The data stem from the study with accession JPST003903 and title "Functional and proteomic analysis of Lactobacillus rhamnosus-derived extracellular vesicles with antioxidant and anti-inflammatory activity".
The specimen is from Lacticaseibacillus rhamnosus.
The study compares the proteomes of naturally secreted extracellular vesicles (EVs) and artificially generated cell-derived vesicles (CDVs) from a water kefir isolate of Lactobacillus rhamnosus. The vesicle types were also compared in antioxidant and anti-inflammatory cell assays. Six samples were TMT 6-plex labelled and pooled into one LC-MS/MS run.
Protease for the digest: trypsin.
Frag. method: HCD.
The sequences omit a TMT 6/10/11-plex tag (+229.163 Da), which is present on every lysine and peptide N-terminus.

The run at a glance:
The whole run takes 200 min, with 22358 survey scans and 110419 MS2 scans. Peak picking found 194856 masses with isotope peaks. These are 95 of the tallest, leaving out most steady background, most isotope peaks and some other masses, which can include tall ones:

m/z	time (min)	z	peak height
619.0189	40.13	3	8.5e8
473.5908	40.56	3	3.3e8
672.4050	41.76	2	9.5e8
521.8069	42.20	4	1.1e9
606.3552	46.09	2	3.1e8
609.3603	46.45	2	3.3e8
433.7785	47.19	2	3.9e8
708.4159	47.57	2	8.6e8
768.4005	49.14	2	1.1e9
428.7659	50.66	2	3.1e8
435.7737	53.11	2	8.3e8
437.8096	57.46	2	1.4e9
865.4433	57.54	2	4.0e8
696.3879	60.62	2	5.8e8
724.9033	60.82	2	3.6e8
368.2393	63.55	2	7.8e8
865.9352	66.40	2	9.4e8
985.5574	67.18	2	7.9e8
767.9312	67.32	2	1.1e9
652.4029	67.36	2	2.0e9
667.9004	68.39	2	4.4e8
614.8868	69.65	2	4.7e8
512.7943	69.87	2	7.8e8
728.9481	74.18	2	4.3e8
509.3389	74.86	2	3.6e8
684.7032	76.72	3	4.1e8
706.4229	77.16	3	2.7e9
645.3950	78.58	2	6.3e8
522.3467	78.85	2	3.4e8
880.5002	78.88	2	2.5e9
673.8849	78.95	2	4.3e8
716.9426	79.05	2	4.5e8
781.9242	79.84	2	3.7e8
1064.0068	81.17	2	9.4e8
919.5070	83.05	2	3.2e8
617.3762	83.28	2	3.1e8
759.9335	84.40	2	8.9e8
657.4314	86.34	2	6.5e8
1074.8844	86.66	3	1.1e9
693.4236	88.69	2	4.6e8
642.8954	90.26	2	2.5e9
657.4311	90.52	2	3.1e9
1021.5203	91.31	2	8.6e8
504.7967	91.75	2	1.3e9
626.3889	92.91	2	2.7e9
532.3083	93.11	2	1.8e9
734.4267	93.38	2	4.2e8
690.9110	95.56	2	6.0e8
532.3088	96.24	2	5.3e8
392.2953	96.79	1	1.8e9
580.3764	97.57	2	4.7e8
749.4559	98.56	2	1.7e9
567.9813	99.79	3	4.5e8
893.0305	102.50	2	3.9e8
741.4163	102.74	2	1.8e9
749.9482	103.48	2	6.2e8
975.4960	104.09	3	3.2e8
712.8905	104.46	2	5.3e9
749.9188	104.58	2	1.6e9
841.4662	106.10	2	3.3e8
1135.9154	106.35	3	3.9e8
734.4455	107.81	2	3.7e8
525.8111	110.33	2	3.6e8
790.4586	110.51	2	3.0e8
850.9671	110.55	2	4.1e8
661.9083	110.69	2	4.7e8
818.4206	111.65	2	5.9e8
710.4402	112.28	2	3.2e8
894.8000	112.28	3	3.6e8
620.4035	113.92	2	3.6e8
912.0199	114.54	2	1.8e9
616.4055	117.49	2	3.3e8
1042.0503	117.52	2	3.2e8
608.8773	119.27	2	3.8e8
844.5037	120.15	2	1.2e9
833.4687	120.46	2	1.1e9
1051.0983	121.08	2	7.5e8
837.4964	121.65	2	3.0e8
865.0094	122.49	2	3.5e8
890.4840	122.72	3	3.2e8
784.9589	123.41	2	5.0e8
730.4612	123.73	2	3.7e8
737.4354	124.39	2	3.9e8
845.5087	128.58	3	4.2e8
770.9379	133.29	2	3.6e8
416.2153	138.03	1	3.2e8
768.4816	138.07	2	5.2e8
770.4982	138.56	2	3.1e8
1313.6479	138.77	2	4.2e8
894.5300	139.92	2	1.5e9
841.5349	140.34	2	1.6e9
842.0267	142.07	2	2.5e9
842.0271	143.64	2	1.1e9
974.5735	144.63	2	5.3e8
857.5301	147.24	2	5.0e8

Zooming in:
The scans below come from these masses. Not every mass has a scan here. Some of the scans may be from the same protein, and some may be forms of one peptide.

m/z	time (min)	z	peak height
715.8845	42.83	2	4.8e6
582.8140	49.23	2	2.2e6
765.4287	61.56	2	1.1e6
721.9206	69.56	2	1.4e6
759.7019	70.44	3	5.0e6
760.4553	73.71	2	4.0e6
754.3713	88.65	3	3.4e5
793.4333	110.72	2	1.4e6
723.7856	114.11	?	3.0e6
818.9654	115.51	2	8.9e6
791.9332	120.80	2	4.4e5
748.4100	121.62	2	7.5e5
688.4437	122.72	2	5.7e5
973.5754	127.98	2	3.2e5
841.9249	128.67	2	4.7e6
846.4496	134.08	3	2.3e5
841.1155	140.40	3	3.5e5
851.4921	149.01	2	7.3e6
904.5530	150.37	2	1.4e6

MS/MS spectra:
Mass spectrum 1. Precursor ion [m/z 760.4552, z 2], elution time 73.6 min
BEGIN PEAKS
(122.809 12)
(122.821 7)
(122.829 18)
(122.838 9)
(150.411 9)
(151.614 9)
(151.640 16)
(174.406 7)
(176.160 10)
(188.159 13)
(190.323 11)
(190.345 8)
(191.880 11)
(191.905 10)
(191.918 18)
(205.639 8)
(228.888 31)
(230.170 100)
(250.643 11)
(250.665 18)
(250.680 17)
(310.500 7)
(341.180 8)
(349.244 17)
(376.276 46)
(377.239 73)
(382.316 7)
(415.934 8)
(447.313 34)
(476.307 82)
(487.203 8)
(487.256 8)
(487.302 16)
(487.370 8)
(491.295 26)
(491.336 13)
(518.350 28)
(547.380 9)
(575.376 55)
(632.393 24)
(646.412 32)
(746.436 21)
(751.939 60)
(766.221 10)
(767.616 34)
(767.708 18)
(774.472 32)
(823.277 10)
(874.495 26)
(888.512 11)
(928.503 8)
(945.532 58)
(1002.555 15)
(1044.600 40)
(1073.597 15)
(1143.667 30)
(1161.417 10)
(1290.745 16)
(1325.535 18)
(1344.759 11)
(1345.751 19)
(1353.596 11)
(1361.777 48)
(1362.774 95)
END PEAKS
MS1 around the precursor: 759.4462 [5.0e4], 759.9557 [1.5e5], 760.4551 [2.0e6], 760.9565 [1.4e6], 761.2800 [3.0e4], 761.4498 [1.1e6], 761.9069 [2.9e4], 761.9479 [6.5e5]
Fragment ions: y1 = 376.276; y2 = 447.313; y3 = 518.350; y4 = 632.393; y5 = 746.436; y6 = 874.495; y7 = 945.532; y8 = 1044.600; y9 = 1143.667; b1 = 377.239; b2 = 476.307; b3 = 575.376; b4 = 646.412; b5 = 774.472; b6 = 888.512; b7 = 1002.555; b8 = 1073.597; y7-17 = 928.503; a1 = 349.244; a3 = 547.380; parent-17^2 = 751.939; cleaved tag = 230.170
Call: FVVAQNNAAK (secure)

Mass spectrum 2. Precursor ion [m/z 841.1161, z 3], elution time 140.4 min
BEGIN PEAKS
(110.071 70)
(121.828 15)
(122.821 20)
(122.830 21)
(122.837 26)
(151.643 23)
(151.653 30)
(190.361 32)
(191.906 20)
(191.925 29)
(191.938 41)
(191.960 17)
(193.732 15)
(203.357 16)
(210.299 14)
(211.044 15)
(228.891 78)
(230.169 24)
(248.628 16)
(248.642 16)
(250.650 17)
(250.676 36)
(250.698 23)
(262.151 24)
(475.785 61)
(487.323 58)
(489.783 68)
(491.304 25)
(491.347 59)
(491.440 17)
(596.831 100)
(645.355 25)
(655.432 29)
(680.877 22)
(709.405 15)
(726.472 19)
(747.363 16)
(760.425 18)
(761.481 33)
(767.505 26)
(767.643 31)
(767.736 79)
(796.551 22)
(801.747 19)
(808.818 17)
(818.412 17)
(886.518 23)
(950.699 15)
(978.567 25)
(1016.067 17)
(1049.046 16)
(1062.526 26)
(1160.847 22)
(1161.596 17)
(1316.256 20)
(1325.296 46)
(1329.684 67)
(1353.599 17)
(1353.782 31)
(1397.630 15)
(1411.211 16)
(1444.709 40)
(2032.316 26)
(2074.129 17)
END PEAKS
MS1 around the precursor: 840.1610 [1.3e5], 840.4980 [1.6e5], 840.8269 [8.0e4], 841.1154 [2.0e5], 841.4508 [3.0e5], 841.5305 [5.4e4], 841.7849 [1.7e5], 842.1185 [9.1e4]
Fragment ions: y2 = 262.151; y6 = 747.363; y9 = 1062.526; y10 = 1161.596; y12 = 1329.684; y13 = 1444.709; b4 = 655.432; b5 = 726.472; b7 = 978.567; b7^2 = 489.783; b9^2 = 596.831; b10^2 = 645.355; b11^2 = 680.877; immonium H = 110.071; cleaved tag = 230.169
Call: ALLQADHVDPAVLMALEQDSR (secure)

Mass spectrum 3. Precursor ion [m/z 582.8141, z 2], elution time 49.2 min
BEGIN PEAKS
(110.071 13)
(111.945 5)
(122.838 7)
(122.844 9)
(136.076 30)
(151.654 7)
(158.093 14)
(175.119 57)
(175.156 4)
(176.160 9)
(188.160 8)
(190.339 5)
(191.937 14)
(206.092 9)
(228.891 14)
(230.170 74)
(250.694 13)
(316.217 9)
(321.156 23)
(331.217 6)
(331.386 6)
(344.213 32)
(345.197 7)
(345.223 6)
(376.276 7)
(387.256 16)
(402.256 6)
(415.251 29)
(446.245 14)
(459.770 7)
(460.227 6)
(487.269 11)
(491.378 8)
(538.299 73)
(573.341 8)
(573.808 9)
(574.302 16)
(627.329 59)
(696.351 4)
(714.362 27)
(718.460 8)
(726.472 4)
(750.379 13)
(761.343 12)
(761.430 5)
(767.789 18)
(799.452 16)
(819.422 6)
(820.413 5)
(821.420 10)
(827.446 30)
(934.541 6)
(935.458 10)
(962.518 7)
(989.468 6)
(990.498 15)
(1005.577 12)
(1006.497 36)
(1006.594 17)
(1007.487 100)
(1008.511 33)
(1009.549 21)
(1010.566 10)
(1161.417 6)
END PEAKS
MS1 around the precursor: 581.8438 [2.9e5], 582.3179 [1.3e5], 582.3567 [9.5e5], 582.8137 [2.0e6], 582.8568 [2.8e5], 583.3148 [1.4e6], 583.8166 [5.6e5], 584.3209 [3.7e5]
Fragment ions: y1 = 175.119; y4 = 538.299; y6 = 750.379; y7 = 821.420; b1 = 344.213; b2 = 415.251; b4 = 627.329; b5 = 714.362; b6 = 827.446; y1-17 = 158.093; y2-17 = 321.156; b5-18 = 696.351; a1 = 316.217; a2 = 387.256; a6 = 799.452; parent-18^2 = 573.808; parent-17^2 = 574.302; immonium Y = 136.076; cleaved tag = 230.170
Call: NAPDSLYR (secure)

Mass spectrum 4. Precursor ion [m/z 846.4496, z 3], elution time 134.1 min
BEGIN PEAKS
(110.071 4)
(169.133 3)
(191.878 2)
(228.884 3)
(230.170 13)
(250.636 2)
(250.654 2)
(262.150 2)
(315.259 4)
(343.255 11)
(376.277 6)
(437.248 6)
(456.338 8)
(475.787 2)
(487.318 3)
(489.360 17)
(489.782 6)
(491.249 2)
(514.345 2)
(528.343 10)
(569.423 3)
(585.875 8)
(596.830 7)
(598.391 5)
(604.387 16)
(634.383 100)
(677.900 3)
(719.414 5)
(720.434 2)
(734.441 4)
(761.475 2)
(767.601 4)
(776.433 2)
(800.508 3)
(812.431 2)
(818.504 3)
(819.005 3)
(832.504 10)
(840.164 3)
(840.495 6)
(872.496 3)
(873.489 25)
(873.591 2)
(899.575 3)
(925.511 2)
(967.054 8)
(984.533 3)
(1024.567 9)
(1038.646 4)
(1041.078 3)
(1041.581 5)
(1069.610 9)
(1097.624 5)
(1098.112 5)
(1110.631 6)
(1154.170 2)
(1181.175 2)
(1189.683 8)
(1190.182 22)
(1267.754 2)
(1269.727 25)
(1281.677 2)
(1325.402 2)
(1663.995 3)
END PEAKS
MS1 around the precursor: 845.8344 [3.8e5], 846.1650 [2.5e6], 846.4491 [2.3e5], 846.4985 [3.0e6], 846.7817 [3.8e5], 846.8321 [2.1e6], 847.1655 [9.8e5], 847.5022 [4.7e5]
Compared with scan 2, the neutral mass is about 16.00 Da heavier. Recurring here: that scan's b7^2, b9^2 and y2.
Fragment ions: y2 = 262.150; b7^2 = 489.782; b9^2 = 596.830; y12-64 = 1281.677; immonium H = 110.071; cleaved tag = 230.170
Call: ALLQADHVDPAVLM[+15.9949]ALEQDSR (uncertain)

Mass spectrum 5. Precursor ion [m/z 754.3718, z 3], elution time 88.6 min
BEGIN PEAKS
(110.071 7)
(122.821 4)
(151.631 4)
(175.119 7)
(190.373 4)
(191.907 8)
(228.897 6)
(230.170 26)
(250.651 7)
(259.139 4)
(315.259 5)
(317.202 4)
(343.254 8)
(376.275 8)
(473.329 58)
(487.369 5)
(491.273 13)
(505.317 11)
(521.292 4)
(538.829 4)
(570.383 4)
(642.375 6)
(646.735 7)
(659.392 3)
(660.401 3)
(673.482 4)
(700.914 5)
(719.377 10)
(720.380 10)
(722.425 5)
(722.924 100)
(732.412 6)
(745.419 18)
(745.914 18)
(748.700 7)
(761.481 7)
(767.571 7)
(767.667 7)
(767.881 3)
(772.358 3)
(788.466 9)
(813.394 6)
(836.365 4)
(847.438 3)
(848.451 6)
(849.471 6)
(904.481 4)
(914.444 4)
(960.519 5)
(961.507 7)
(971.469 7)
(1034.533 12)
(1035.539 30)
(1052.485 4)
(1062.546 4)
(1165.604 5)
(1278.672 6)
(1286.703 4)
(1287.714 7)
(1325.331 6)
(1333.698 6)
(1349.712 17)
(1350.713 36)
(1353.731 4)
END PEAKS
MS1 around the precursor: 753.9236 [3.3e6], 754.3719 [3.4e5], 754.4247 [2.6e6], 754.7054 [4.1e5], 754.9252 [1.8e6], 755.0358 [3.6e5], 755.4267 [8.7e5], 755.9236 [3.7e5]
Fragment ions: y1 = 376.275; y2 = 505.317; y3 = 642.375; y5 = 904.481; y6 = 961.507; y7 = 1062.546; b3 = 521.292; b5 = 813.394; b6 = 914.444; b7 = 971.469; parent-17^3 = 748.700; immonium H = 110.071; cleaved tag = 230.170
Call: AYGYETGPMTGFDHEK (probable)

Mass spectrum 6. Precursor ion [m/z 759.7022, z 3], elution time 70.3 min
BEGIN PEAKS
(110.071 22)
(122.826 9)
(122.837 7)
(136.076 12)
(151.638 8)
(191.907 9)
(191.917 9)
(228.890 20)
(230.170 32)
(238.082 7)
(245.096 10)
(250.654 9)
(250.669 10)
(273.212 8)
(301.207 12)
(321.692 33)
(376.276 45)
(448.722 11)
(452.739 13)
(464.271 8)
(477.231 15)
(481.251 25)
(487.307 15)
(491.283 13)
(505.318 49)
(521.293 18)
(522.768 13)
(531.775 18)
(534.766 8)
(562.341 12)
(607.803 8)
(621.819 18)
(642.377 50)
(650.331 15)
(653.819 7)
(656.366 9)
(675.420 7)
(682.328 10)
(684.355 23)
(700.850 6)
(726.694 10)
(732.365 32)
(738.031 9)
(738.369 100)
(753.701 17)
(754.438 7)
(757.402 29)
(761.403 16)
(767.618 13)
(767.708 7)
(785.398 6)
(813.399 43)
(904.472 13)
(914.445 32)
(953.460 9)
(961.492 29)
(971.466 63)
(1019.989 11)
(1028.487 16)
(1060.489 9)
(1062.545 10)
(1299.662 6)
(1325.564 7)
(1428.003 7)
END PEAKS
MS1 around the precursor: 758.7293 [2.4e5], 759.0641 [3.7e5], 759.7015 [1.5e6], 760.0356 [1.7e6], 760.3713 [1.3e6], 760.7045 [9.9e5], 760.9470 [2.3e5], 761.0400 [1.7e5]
Against scan 5, this peptide measures about 15.99 Da heavier. Recurring here: scan 5's b6, b7, y1, y2, y3, y5, y6 and y7.
Fragment ions: y1 = 376.276; y2 = 505.318; y3 = 642.377; y3^2 = 321.692; y4 = 757.402; y5 = 904.472; y5^2 = 452.739; y6 = 961.492; y6^2 = 481.251; y7 = 1062.545; y7^2 = 531.775; y9^2 = 653.819; y10^2 = 682.328; b1 = 301.207; b2 = 464.271; b3 = 521.293; b4 = 684.355; b5 = 813.399; b6 = 914.445; b7 = 971.466; y2-18 = 487.307; y7-18^2 = 522.768; y9-64^2 = 621.819; y10-64^2 = 650.331; b7-18 = 953.460; a1 = 273.212; a5 = 785.398; parent-64^3 = 738.369; parent-18^3 = 753.701; int PM[+15.9949] = 245.096; immonium H = 110.071; immonium Y = 136.076; cleaved tag = 230.170
Call: AYGYETGPM[+15.9949]TGFDHEK (secure)

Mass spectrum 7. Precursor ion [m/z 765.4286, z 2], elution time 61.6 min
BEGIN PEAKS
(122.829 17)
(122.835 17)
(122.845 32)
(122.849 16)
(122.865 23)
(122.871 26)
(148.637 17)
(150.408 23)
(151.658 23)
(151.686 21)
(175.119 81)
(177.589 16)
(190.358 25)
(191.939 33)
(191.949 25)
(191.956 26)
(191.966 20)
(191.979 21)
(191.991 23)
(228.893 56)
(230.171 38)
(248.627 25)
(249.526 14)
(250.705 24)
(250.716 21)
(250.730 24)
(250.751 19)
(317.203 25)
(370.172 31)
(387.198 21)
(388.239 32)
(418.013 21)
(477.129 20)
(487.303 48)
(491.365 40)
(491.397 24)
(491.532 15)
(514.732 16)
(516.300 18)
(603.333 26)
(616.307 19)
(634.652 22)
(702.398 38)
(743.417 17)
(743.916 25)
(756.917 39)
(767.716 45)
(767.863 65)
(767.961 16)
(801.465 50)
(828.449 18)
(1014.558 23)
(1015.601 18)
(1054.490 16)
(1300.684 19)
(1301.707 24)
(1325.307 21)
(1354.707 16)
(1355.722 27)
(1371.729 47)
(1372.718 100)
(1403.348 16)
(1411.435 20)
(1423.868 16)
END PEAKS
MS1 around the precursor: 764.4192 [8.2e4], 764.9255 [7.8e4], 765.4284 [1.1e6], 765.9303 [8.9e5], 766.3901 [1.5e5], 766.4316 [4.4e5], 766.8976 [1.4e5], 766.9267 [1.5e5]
Fragment ions: y1 = 175.119; y3 = 387.198; y5 = 616.307; y7 = 828.449; y9 = 1014.558; b1 = 317.203; b2 = 388.239; b3 = 516.300; b4 = 603.333; b5 = 702.398; b6 = 801.465; b8 = 1015.601; b11 = 1355.722; y3-17 = 370.172; parent-17^2 = 756.917; cleaved tag = 230.171
Call: SAQSVVLTQPDR (secure)

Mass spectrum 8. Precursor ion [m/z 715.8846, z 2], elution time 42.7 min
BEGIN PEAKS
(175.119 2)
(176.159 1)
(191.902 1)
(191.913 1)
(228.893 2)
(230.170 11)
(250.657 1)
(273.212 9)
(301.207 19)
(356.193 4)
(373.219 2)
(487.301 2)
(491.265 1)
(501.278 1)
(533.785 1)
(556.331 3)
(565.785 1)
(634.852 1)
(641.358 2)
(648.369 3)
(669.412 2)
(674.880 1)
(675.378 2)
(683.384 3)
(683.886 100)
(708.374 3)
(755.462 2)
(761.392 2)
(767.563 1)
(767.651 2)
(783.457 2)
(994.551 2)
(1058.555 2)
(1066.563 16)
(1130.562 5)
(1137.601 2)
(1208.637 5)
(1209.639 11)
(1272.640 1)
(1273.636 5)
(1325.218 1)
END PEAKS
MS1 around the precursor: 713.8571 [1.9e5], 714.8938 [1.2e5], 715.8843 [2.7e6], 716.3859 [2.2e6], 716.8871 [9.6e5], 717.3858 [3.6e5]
Fragment ions: y1 = 175.119; y3 = 373.219; y4 = 501.278; y10 = 1130.562; y10^2 = 565.785; b1 = 301.207; b4 = 556.331; b5 = 669.412; b6 = 783.457; b8 = 1058.555; y3-17 = 356.193; y10-64 = 1066.563; y10-64^2 = 533.785; b8-64 = 994.551; b9-18 = 1137.601; a1 = 273.212; a6 = 755.462; parent-64^2 = 683.886; cleaved tag = 230.170
Call: APSALNM[+15.9949]QPTR (secure)

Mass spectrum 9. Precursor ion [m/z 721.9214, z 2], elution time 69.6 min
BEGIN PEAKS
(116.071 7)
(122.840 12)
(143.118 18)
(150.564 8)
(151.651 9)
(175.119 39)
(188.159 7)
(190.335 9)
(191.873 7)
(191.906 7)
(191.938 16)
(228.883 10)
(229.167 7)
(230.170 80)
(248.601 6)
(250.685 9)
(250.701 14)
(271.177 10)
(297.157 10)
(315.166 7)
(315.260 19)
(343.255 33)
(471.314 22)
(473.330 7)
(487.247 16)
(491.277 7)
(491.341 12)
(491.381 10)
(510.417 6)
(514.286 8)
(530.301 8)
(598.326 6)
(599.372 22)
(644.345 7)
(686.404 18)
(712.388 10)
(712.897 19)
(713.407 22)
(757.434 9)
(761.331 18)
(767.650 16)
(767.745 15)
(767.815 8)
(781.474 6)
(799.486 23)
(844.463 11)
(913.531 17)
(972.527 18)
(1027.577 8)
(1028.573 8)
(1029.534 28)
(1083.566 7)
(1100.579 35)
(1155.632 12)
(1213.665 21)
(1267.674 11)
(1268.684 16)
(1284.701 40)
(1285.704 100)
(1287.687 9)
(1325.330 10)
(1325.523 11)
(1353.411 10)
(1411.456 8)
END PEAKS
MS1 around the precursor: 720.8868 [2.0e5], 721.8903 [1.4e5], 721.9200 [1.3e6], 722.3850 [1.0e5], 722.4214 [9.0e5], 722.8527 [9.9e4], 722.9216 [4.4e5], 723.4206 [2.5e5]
Fragment ions: y1 = 175.119; y4 = 530.301; y5 = 644.345; y6 = 757.434; y7 = 844.463; y8 = 972.527; y9 = 1100.579; b1 = 343.255; b2 = 471.314; b3 = 599.372; b4 = 686.404; b5 = 799.486; b6 = 913.531; b7 = 1027.577; b8 = 1155.632; y2-17 = 271.177; y9-17 = 1083.566; b5-18 = 781.474; a1 = 315.260; parent-17^2 = 713.407; int SIN-18 = 297.157; int SIN = 315.166; cleaved tag = 230.170; b7+i = 1028.573
Call: LQQSINNQLR (secure)

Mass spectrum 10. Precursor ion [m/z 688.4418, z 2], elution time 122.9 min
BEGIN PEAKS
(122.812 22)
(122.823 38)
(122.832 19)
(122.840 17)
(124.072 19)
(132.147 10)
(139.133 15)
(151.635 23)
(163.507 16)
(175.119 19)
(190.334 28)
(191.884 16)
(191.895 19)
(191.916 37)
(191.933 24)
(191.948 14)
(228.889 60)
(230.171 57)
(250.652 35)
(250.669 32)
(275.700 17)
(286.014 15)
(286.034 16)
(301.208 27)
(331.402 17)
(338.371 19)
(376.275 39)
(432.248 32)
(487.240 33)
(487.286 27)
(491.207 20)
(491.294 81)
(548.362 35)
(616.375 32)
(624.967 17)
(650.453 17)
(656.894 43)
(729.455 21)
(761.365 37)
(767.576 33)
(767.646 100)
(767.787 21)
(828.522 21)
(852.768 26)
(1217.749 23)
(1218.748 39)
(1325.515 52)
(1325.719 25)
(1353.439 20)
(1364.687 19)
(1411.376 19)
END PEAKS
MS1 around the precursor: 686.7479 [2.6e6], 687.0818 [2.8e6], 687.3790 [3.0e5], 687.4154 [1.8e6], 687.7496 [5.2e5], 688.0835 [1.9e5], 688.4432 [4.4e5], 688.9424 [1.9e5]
Fragment ions: y1 = 376.275; y3 = 548.362; b1 = 301.208; b2 = 432.248; b4 = 616.375; b5 = 729.455; b6 = 828.522; cleaved tag = 230.171
Call: AMIALVTAK (favoured)

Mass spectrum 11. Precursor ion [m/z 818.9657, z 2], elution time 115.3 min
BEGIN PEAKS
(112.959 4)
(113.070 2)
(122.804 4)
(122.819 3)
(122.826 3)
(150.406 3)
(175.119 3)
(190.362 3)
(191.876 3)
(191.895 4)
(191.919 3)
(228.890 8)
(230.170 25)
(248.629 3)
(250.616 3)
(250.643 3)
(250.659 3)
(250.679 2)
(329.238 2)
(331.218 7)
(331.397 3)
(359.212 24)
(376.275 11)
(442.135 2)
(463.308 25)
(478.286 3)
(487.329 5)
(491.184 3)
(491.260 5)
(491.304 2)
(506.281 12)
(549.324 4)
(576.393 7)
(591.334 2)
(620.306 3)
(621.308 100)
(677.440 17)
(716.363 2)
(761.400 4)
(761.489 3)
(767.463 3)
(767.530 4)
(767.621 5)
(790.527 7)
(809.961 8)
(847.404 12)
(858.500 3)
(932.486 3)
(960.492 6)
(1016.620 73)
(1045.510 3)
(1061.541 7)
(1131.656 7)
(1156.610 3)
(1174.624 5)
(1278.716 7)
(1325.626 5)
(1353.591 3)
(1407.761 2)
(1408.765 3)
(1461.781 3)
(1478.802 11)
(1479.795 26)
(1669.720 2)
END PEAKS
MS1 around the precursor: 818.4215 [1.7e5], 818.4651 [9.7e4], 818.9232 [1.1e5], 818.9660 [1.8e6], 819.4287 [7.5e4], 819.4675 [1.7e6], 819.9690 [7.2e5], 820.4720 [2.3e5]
Fragment ions: y1 = 376.275; y2 = 463.308; y3 = 576.393; y4 = 677.440; y5 = 790.527; y7 = 1016.620; y8 = 1131.656; y9 = 1278.716; b1 = 359.212; b2 = 506.281; b3 = 621.308; b5 = 847.404; b6 = 960.492; b7 = 1061.541; b8 = 1174.624; b8-18 = 1156.610; a1 = 331.218; a2 = 478.286; parent-18^2 = 809.961; cleaved tag = 230.170
Call: EFDPEITISK (secure)

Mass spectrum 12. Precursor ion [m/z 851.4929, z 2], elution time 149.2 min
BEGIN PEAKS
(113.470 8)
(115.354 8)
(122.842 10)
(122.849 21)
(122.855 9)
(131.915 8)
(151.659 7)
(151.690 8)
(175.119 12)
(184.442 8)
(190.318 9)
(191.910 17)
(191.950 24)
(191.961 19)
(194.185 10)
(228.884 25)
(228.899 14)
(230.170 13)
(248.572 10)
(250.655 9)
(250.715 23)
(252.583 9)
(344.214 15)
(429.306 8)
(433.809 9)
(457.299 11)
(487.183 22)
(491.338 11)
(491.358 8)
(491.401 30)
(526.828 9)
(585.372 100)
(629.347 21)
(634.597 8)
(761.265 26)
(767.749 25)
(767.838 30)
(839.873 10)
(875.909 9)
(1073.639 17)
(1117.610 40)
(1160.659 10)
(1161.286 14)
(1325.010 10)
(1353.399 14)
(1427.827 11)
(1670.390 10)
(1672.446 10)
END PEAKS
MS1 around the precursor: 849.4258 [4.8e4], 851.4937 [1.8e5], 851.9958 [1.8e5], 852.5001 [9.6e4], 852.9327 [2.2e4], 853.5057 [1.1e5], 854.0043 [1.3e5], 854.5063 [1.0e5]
Fragment ions: y1 = 175.119; y5 = 585.372; y9 = 1073.639; b1 = 344.214; b2 = 457.299; b4 = 629.347; b8 = 1117.610; a2 = 429.306; cleaved tag = 230.170
Call: NIGDLFIDPLTVR (favoured)

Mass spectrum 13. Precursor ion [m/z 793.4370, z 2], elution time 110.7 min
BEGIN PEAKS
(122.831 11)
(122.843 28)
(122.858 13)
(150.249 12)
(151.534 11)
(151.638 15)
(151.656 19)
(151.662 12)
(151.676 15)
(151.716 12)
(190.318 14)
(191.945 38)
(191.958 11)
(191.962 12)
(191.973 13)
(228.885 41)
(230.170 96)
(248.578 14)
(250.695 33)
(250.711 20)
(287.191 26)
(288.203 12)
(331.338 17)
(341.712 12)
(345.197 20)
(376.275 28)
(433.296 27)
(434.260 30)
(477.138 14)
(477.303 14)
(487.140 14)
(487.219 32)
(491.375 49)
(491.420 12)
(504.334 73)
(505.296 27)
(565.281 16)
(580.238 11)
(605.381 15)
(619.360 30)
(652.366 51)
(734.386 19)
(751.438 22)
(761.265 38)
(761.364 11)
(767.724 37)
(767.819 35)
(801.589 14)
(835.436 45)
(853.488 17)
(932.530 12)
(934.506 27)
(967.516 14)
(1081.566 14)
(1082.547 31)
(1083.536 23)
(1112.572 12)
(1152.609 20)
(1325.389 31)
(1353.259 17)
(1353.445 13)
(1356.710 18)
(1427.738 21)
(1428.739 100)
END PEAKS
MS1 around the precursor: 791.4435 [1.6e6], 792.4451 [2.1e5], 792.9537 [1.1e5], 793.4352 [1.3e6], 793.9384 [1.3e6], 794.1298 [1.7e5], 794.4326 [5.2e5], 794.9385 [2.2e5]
Fragment ions: y1 = 376.275; y2 = 433.296; y3 = 504.334; y4 = 619.360; y5 = 734.386; y6 = 835.436; y7 = 934.506; y8 = 1081.566; y9 = 1152.609; b1 = 287.191; b2 = 434.260; b3 = 505.296; b4 = 652.366; b5 = 751.438; b7 = 967.516; b8 = 1082.547; a3 = 477.303; cleaved tag = 230.170
Call: GFAFVTDDAGK (secure)

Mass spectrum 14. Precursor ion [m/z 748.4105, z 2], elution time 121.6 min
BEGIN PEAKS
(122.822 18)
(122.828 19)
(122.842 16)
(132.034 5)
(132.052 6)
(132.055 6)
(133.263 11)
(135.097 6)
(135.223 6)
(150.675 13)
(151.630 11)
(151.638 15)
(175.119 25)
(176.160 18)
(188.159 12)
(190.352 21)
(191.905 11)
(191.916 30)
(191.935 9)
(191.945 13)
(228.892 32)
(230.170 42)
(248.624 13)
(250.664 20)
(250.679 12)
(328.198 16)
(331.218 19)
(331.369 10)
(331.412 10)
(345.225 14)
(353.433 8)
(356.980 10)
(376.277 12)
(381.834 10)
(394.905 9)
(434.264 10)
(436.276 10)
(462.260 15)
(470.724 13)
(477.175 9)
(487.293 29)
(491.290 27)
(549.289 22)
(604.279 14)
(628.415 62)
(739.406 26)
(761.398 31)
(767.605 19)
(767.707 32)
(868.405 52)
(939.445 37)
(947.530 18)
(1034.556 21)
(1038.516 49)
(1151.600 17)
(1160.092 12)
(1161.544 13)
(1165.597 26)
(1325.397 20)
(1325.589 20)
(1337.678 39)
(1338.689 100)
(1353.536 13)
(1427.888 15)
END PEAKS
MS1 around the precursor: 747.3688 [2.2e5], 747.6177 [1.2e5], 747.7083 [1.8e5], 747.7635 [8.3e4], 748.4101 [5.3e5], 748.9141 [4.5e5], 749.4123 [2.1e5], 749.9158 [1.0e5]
Fragment ions: y1 = 175.119; y3 = 345.225; y6 = 628.415; y9 = 947.530; y10 = 1034.556; y11 = 1165.597; b1 = 331.218; b2 = 462.260; b3 = 549.289; b6 = 868.405; b7 = 939.445; b8 = 1038.516; b9 = 1151.600; y3-17 = 328.198; a2 = 434.264; parent-18^2 = 739.406; cleaved tag = 230.170
Call: TMSGFDAVIIGR (secure)

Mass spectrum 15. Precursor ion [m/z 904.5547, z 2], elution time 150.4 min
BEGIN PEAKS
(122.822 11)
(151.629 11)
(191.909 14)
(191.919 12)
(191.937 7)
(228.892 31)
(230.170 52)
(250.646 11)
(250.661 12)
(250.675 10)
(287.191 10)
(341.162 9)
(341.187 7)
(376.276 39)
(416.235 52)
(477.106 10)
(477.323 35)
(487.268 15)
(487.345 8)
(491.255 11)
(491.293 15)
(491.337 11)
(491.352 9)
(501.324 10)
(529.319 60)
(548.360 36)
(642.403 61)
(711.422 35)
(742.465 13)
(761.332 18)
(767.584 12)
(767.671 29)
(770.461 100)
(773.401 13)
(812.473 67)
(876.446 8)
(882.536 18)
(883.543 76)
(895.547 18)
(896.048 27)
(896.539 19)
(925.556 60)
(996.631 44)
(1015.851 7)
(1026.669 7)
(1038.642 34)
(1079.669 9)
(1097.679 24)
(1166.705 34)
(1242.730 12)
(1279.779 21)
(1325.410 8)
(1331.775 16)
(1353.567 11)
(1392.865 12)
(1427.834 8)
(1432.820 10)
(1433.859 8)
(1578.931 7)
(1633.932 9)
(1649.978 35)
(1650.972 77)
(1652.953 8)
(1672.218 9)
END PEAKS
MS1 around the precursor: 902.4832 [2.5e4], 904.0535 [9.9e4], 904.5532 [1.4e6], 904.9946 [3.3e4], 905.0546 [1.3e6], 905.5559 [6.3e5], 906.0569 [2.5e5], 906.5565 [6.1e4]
Fragment ions: y1 = 376.276; y2 = 477.323; y3 = 548.360; y4 = 711.422; y5 = 812.473; y6 = 925.556; y7 = 1038.642; y8 = 1166.705; y9 = 1279.779; y10 = 1392.865; b1 = 287.191; b2 = 416.235; b3 = 529.319; b4 = 642.403; b5 = 770.461; b6 = 883.543; b7 = 996.631; b8 = 1097.679; b10 = 1331.775; b11 = 1432.820; b8-18 = 1079.669; b9-18 = 1242.730; a3 = 501.324; a5 = 742.465; parent-18^2 = 895.547; cleaved tag = 230.170; parent-18^2+i = 896.048
Call: GELLQIITYATK (secure)

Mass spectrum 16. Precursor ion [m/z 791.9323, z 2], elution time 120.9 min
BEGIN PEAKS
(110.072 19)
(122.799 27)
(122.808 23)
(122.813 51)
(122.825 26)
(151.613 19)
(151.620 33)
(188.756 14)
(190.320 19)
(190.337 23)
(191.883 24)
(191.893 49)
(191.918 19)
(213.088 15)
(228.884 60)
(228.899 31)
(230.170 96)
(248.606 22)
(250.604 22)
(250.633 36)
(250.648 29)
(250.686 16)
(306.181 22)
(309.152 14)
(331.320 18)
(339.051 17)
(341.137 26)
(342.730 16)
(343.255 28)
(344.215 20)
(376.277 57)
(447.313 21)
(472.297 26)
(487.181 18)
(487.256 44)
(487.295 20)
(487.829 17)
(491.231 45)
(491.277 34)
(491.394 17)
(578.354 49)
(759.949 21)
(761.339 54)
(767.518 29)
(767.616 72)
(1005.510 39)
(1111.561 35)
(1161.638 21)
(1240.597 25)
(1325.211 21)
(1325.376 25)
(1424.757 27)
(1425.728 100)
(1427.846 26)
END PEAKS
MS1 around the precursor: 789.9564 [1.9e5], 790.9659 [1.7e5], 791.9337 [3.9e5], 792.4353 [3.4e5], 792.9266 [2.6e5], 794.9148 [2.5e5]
Fragment ions: y1 = 376.277; y2 = 447.313; y3 = 578.354; y8 = 1111.561; b1 = 343.255; b2 = 472.297; b7 = 1005.510; cleaved tag = 230.170
Call: IEGFDVDMAK (secure)

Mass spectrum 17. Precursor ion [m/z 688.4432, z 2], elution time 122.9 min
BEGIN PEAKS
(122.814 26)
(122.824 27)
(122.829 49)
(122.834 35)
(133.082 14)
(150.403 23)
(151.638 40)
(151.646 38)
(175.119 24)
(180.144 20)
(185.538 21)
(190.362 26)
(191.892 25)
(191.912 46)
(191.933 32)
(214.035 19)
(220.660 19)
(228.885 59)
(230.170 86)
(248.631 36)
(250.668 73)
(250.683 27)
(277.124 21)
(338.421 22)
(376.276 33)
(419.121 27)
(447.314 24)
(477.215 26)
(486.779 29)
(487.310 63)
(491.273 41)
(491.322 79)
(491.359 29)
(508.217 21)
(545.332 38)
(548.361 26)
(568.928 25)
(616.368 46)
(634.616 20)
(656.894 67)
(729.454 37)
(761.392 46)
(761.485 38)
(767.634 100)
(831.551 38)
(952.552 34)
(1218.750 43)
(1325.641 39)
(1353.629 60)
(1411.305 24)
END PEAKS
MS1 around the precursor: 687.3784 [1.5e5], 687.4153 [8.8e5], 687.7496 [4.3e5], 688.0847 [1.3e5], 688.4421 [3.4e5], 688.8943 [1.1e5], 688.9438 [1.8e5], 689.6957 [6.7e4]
Fragment ions: y1 = 376.276; y2 = 447.314; y3 = 548.361; y6 = 831.551; b3 = 545.332; b4 = 616.368; b5 = 729.454; cleaved tag = 230.170
Call: AMIALVTAK (probable)

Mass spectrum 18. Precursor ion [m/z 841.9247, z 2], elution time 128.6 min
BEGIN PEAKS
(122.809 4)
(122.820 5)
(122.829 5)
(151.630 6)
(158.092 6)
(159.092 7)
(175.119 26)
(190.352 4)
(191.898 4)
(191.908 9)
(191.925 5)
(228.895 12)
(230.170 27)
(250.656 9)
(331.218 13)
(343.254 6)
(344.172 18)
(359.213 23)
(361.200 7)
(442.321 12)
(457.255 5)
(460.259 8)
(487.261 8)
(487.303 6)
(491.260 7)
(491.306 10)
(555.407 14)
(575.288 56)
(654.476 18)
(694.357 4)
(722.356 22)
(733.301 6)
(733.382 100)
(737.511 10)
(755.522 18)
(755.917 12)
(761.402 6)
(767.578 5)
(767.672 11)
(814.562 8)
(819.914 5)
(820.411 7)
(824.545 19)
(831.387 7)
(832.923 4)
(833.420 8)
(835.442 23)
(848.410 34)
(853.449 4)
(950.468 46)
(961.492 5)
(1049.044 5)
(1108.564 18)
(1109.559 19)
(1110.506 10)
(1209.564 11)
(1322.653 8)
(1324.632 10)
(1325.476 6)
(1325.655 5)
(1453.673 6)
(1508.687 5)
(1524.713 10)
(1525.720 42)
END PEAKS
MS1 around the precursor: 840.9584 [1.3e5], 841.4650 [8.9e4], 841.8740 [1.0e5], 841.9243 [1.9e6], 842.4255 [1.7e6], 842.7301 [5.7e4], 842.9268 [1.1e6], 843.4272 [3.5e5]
Fragment ions: y1 = 175.119; y6 = 722.356; y10 = 1108.564; y12 = 1324.632; b1 = 359.213; b2 = 460.259; b3 = 575.288; b7 = 961.492; b10 = 1322.653; y1-17 = 158.092; a1 = 331.218; parent-18^2 = 832.923; parent-17^2 = 833.420; cleaved tag = 230.170; y10+i = 1109.559
Call: ETDTTIADFVADR (secure)

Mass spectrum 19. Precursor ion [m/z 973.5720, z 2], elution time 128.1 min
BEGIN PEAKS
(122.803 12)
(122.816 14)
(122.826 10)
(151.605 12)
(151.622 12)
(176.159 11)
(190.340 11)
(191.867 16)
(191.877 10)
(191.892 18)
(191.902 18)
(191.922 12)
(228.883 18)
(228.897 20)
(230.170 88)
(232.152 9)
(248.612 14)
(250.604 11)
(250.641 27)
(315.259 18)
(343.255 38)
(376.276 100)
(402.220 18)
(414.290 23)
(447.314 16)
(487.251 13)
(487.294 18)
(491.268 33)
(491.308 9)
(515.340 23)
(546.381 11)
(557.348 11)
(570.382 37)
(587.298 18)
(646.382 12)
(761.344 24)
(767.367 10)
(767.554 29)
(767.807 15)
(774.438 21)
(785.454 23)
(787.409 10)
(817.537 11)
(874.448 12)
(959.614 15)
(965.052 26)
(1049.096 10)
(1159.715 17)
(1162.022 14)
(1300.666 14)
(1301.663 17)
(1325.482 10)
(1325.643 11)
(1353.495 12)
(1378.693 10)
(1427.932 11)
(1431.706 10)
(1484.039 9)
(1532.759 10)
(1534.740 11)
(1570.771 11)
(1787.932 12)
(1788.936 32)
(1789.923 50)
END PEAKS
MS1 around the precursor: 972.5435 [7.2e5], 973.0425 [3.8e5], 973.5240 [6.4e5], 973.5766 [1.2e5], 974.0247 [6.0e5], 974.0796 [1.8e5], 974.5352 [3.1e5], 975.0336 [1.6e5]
Fragment ions: y1 = 376.276; y2 = 447.314; y3 = 546.381; y6 = 817.537; y8 = 959.614; y10 = 1159.715; b2 = 402.220; b4 = 587.298; b6 = 787.409; b7 = 874.448; parent-17^2 = 965.052; cleaved tag = 230.170
Call: GDANSISIAAASIVAK (secure)
Apparently also in the isolation window: LATMGAAQSTFFDK/2 at m/z 973.53, with b2 = 414.290; b3 = 515.340; b4 = 646.382; b6 = 774.438; y10 = 1300.666; y12 = 1532.759; b13 = 1570.771

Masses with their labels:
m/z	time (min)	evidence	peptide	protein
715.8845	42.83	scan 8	APSALNM[+15.9949]QPTR	Nitroreductase (A0A5P5ZC56)
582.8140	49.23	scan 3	NAPDSLYR	Nitroreductase (A0A5P5ZC56)
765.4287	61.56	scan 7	SAQSVVLTQPDR	xseA
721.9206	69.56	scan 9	LQQSINNQLR	xseA
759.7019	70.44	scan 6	AYGYETGPM[+15.9949]TGFDHEK	Nitroreductase (A0A5P5ZC56)
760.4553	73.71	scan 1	FVVAQNNAAK	Nitroreductase (A0A5P5ZC56)
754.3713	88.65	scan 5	AYGYETGPMTGFDHEK	Nitroreductase (A0A5P5ZC56)
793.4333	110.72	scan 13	GFAFVTDDAGK	xseA
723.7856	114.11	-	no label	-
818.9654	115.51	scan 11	EFDPEITISK	Nitroreductase (A0A5P5ZC56)
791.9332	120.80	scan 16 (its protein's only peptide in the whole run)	IEGFDVDMAK	Glutamate ABC transporter substrate-binding protein (A0A7Y7QHL9) (rests on one peptide)
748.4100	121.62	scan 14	TMSGFDAVIIGR	xseA
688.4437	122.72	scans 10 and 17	AMIALVTAK	xseA
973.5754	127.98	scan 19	GDANSISIAAASIVAK	rnhB
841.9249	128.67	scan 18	ETDTTIADFVADR	xseA
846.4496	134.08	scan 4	ALLQADHVDPAVLM[+15.9949]ALEQDSR (uncertain)	rnhB, if the peptide is right
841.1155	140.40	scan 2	ALLQADHVDPAVLMALEQDSR	rnhB
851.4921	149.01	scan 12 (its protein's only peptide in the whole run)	NIGDLFIDPLTVR (uncertain)	ybeY, if the peptide is right (rests on one peptide)
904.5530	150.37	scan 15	GELLQIITYATK	Nitroreductase (A0A5P5ZC56)

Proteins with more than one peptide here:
- Scans 1, 3, 5, 6, 8, 11 and 15: 6 peptides of Nitroreductase (BWR10_06865, A0A5P5ZC56). These scans cover residues 19-61, 154-169 and 194-201 of its 211 residues.
- Scans 2 and 19: 2 peptides of Ribonuclease HII (rnhB, A0AAP8J1X0). These scans cover residues 9-29 and 181-196 of its 252 residues. Scan 4 may belong here too.
- Scans 7, 9, 13, 14, 17 and 18: 6 peptides of Exodeoxyribonuclease 7 large subunit (xseA, A0AAP8LWR8). These scans cover residues 192-203, 237-249, 298-309, 325-334, 373-381 and 404-414 of its 449 residues. Scan 10 may belong here too.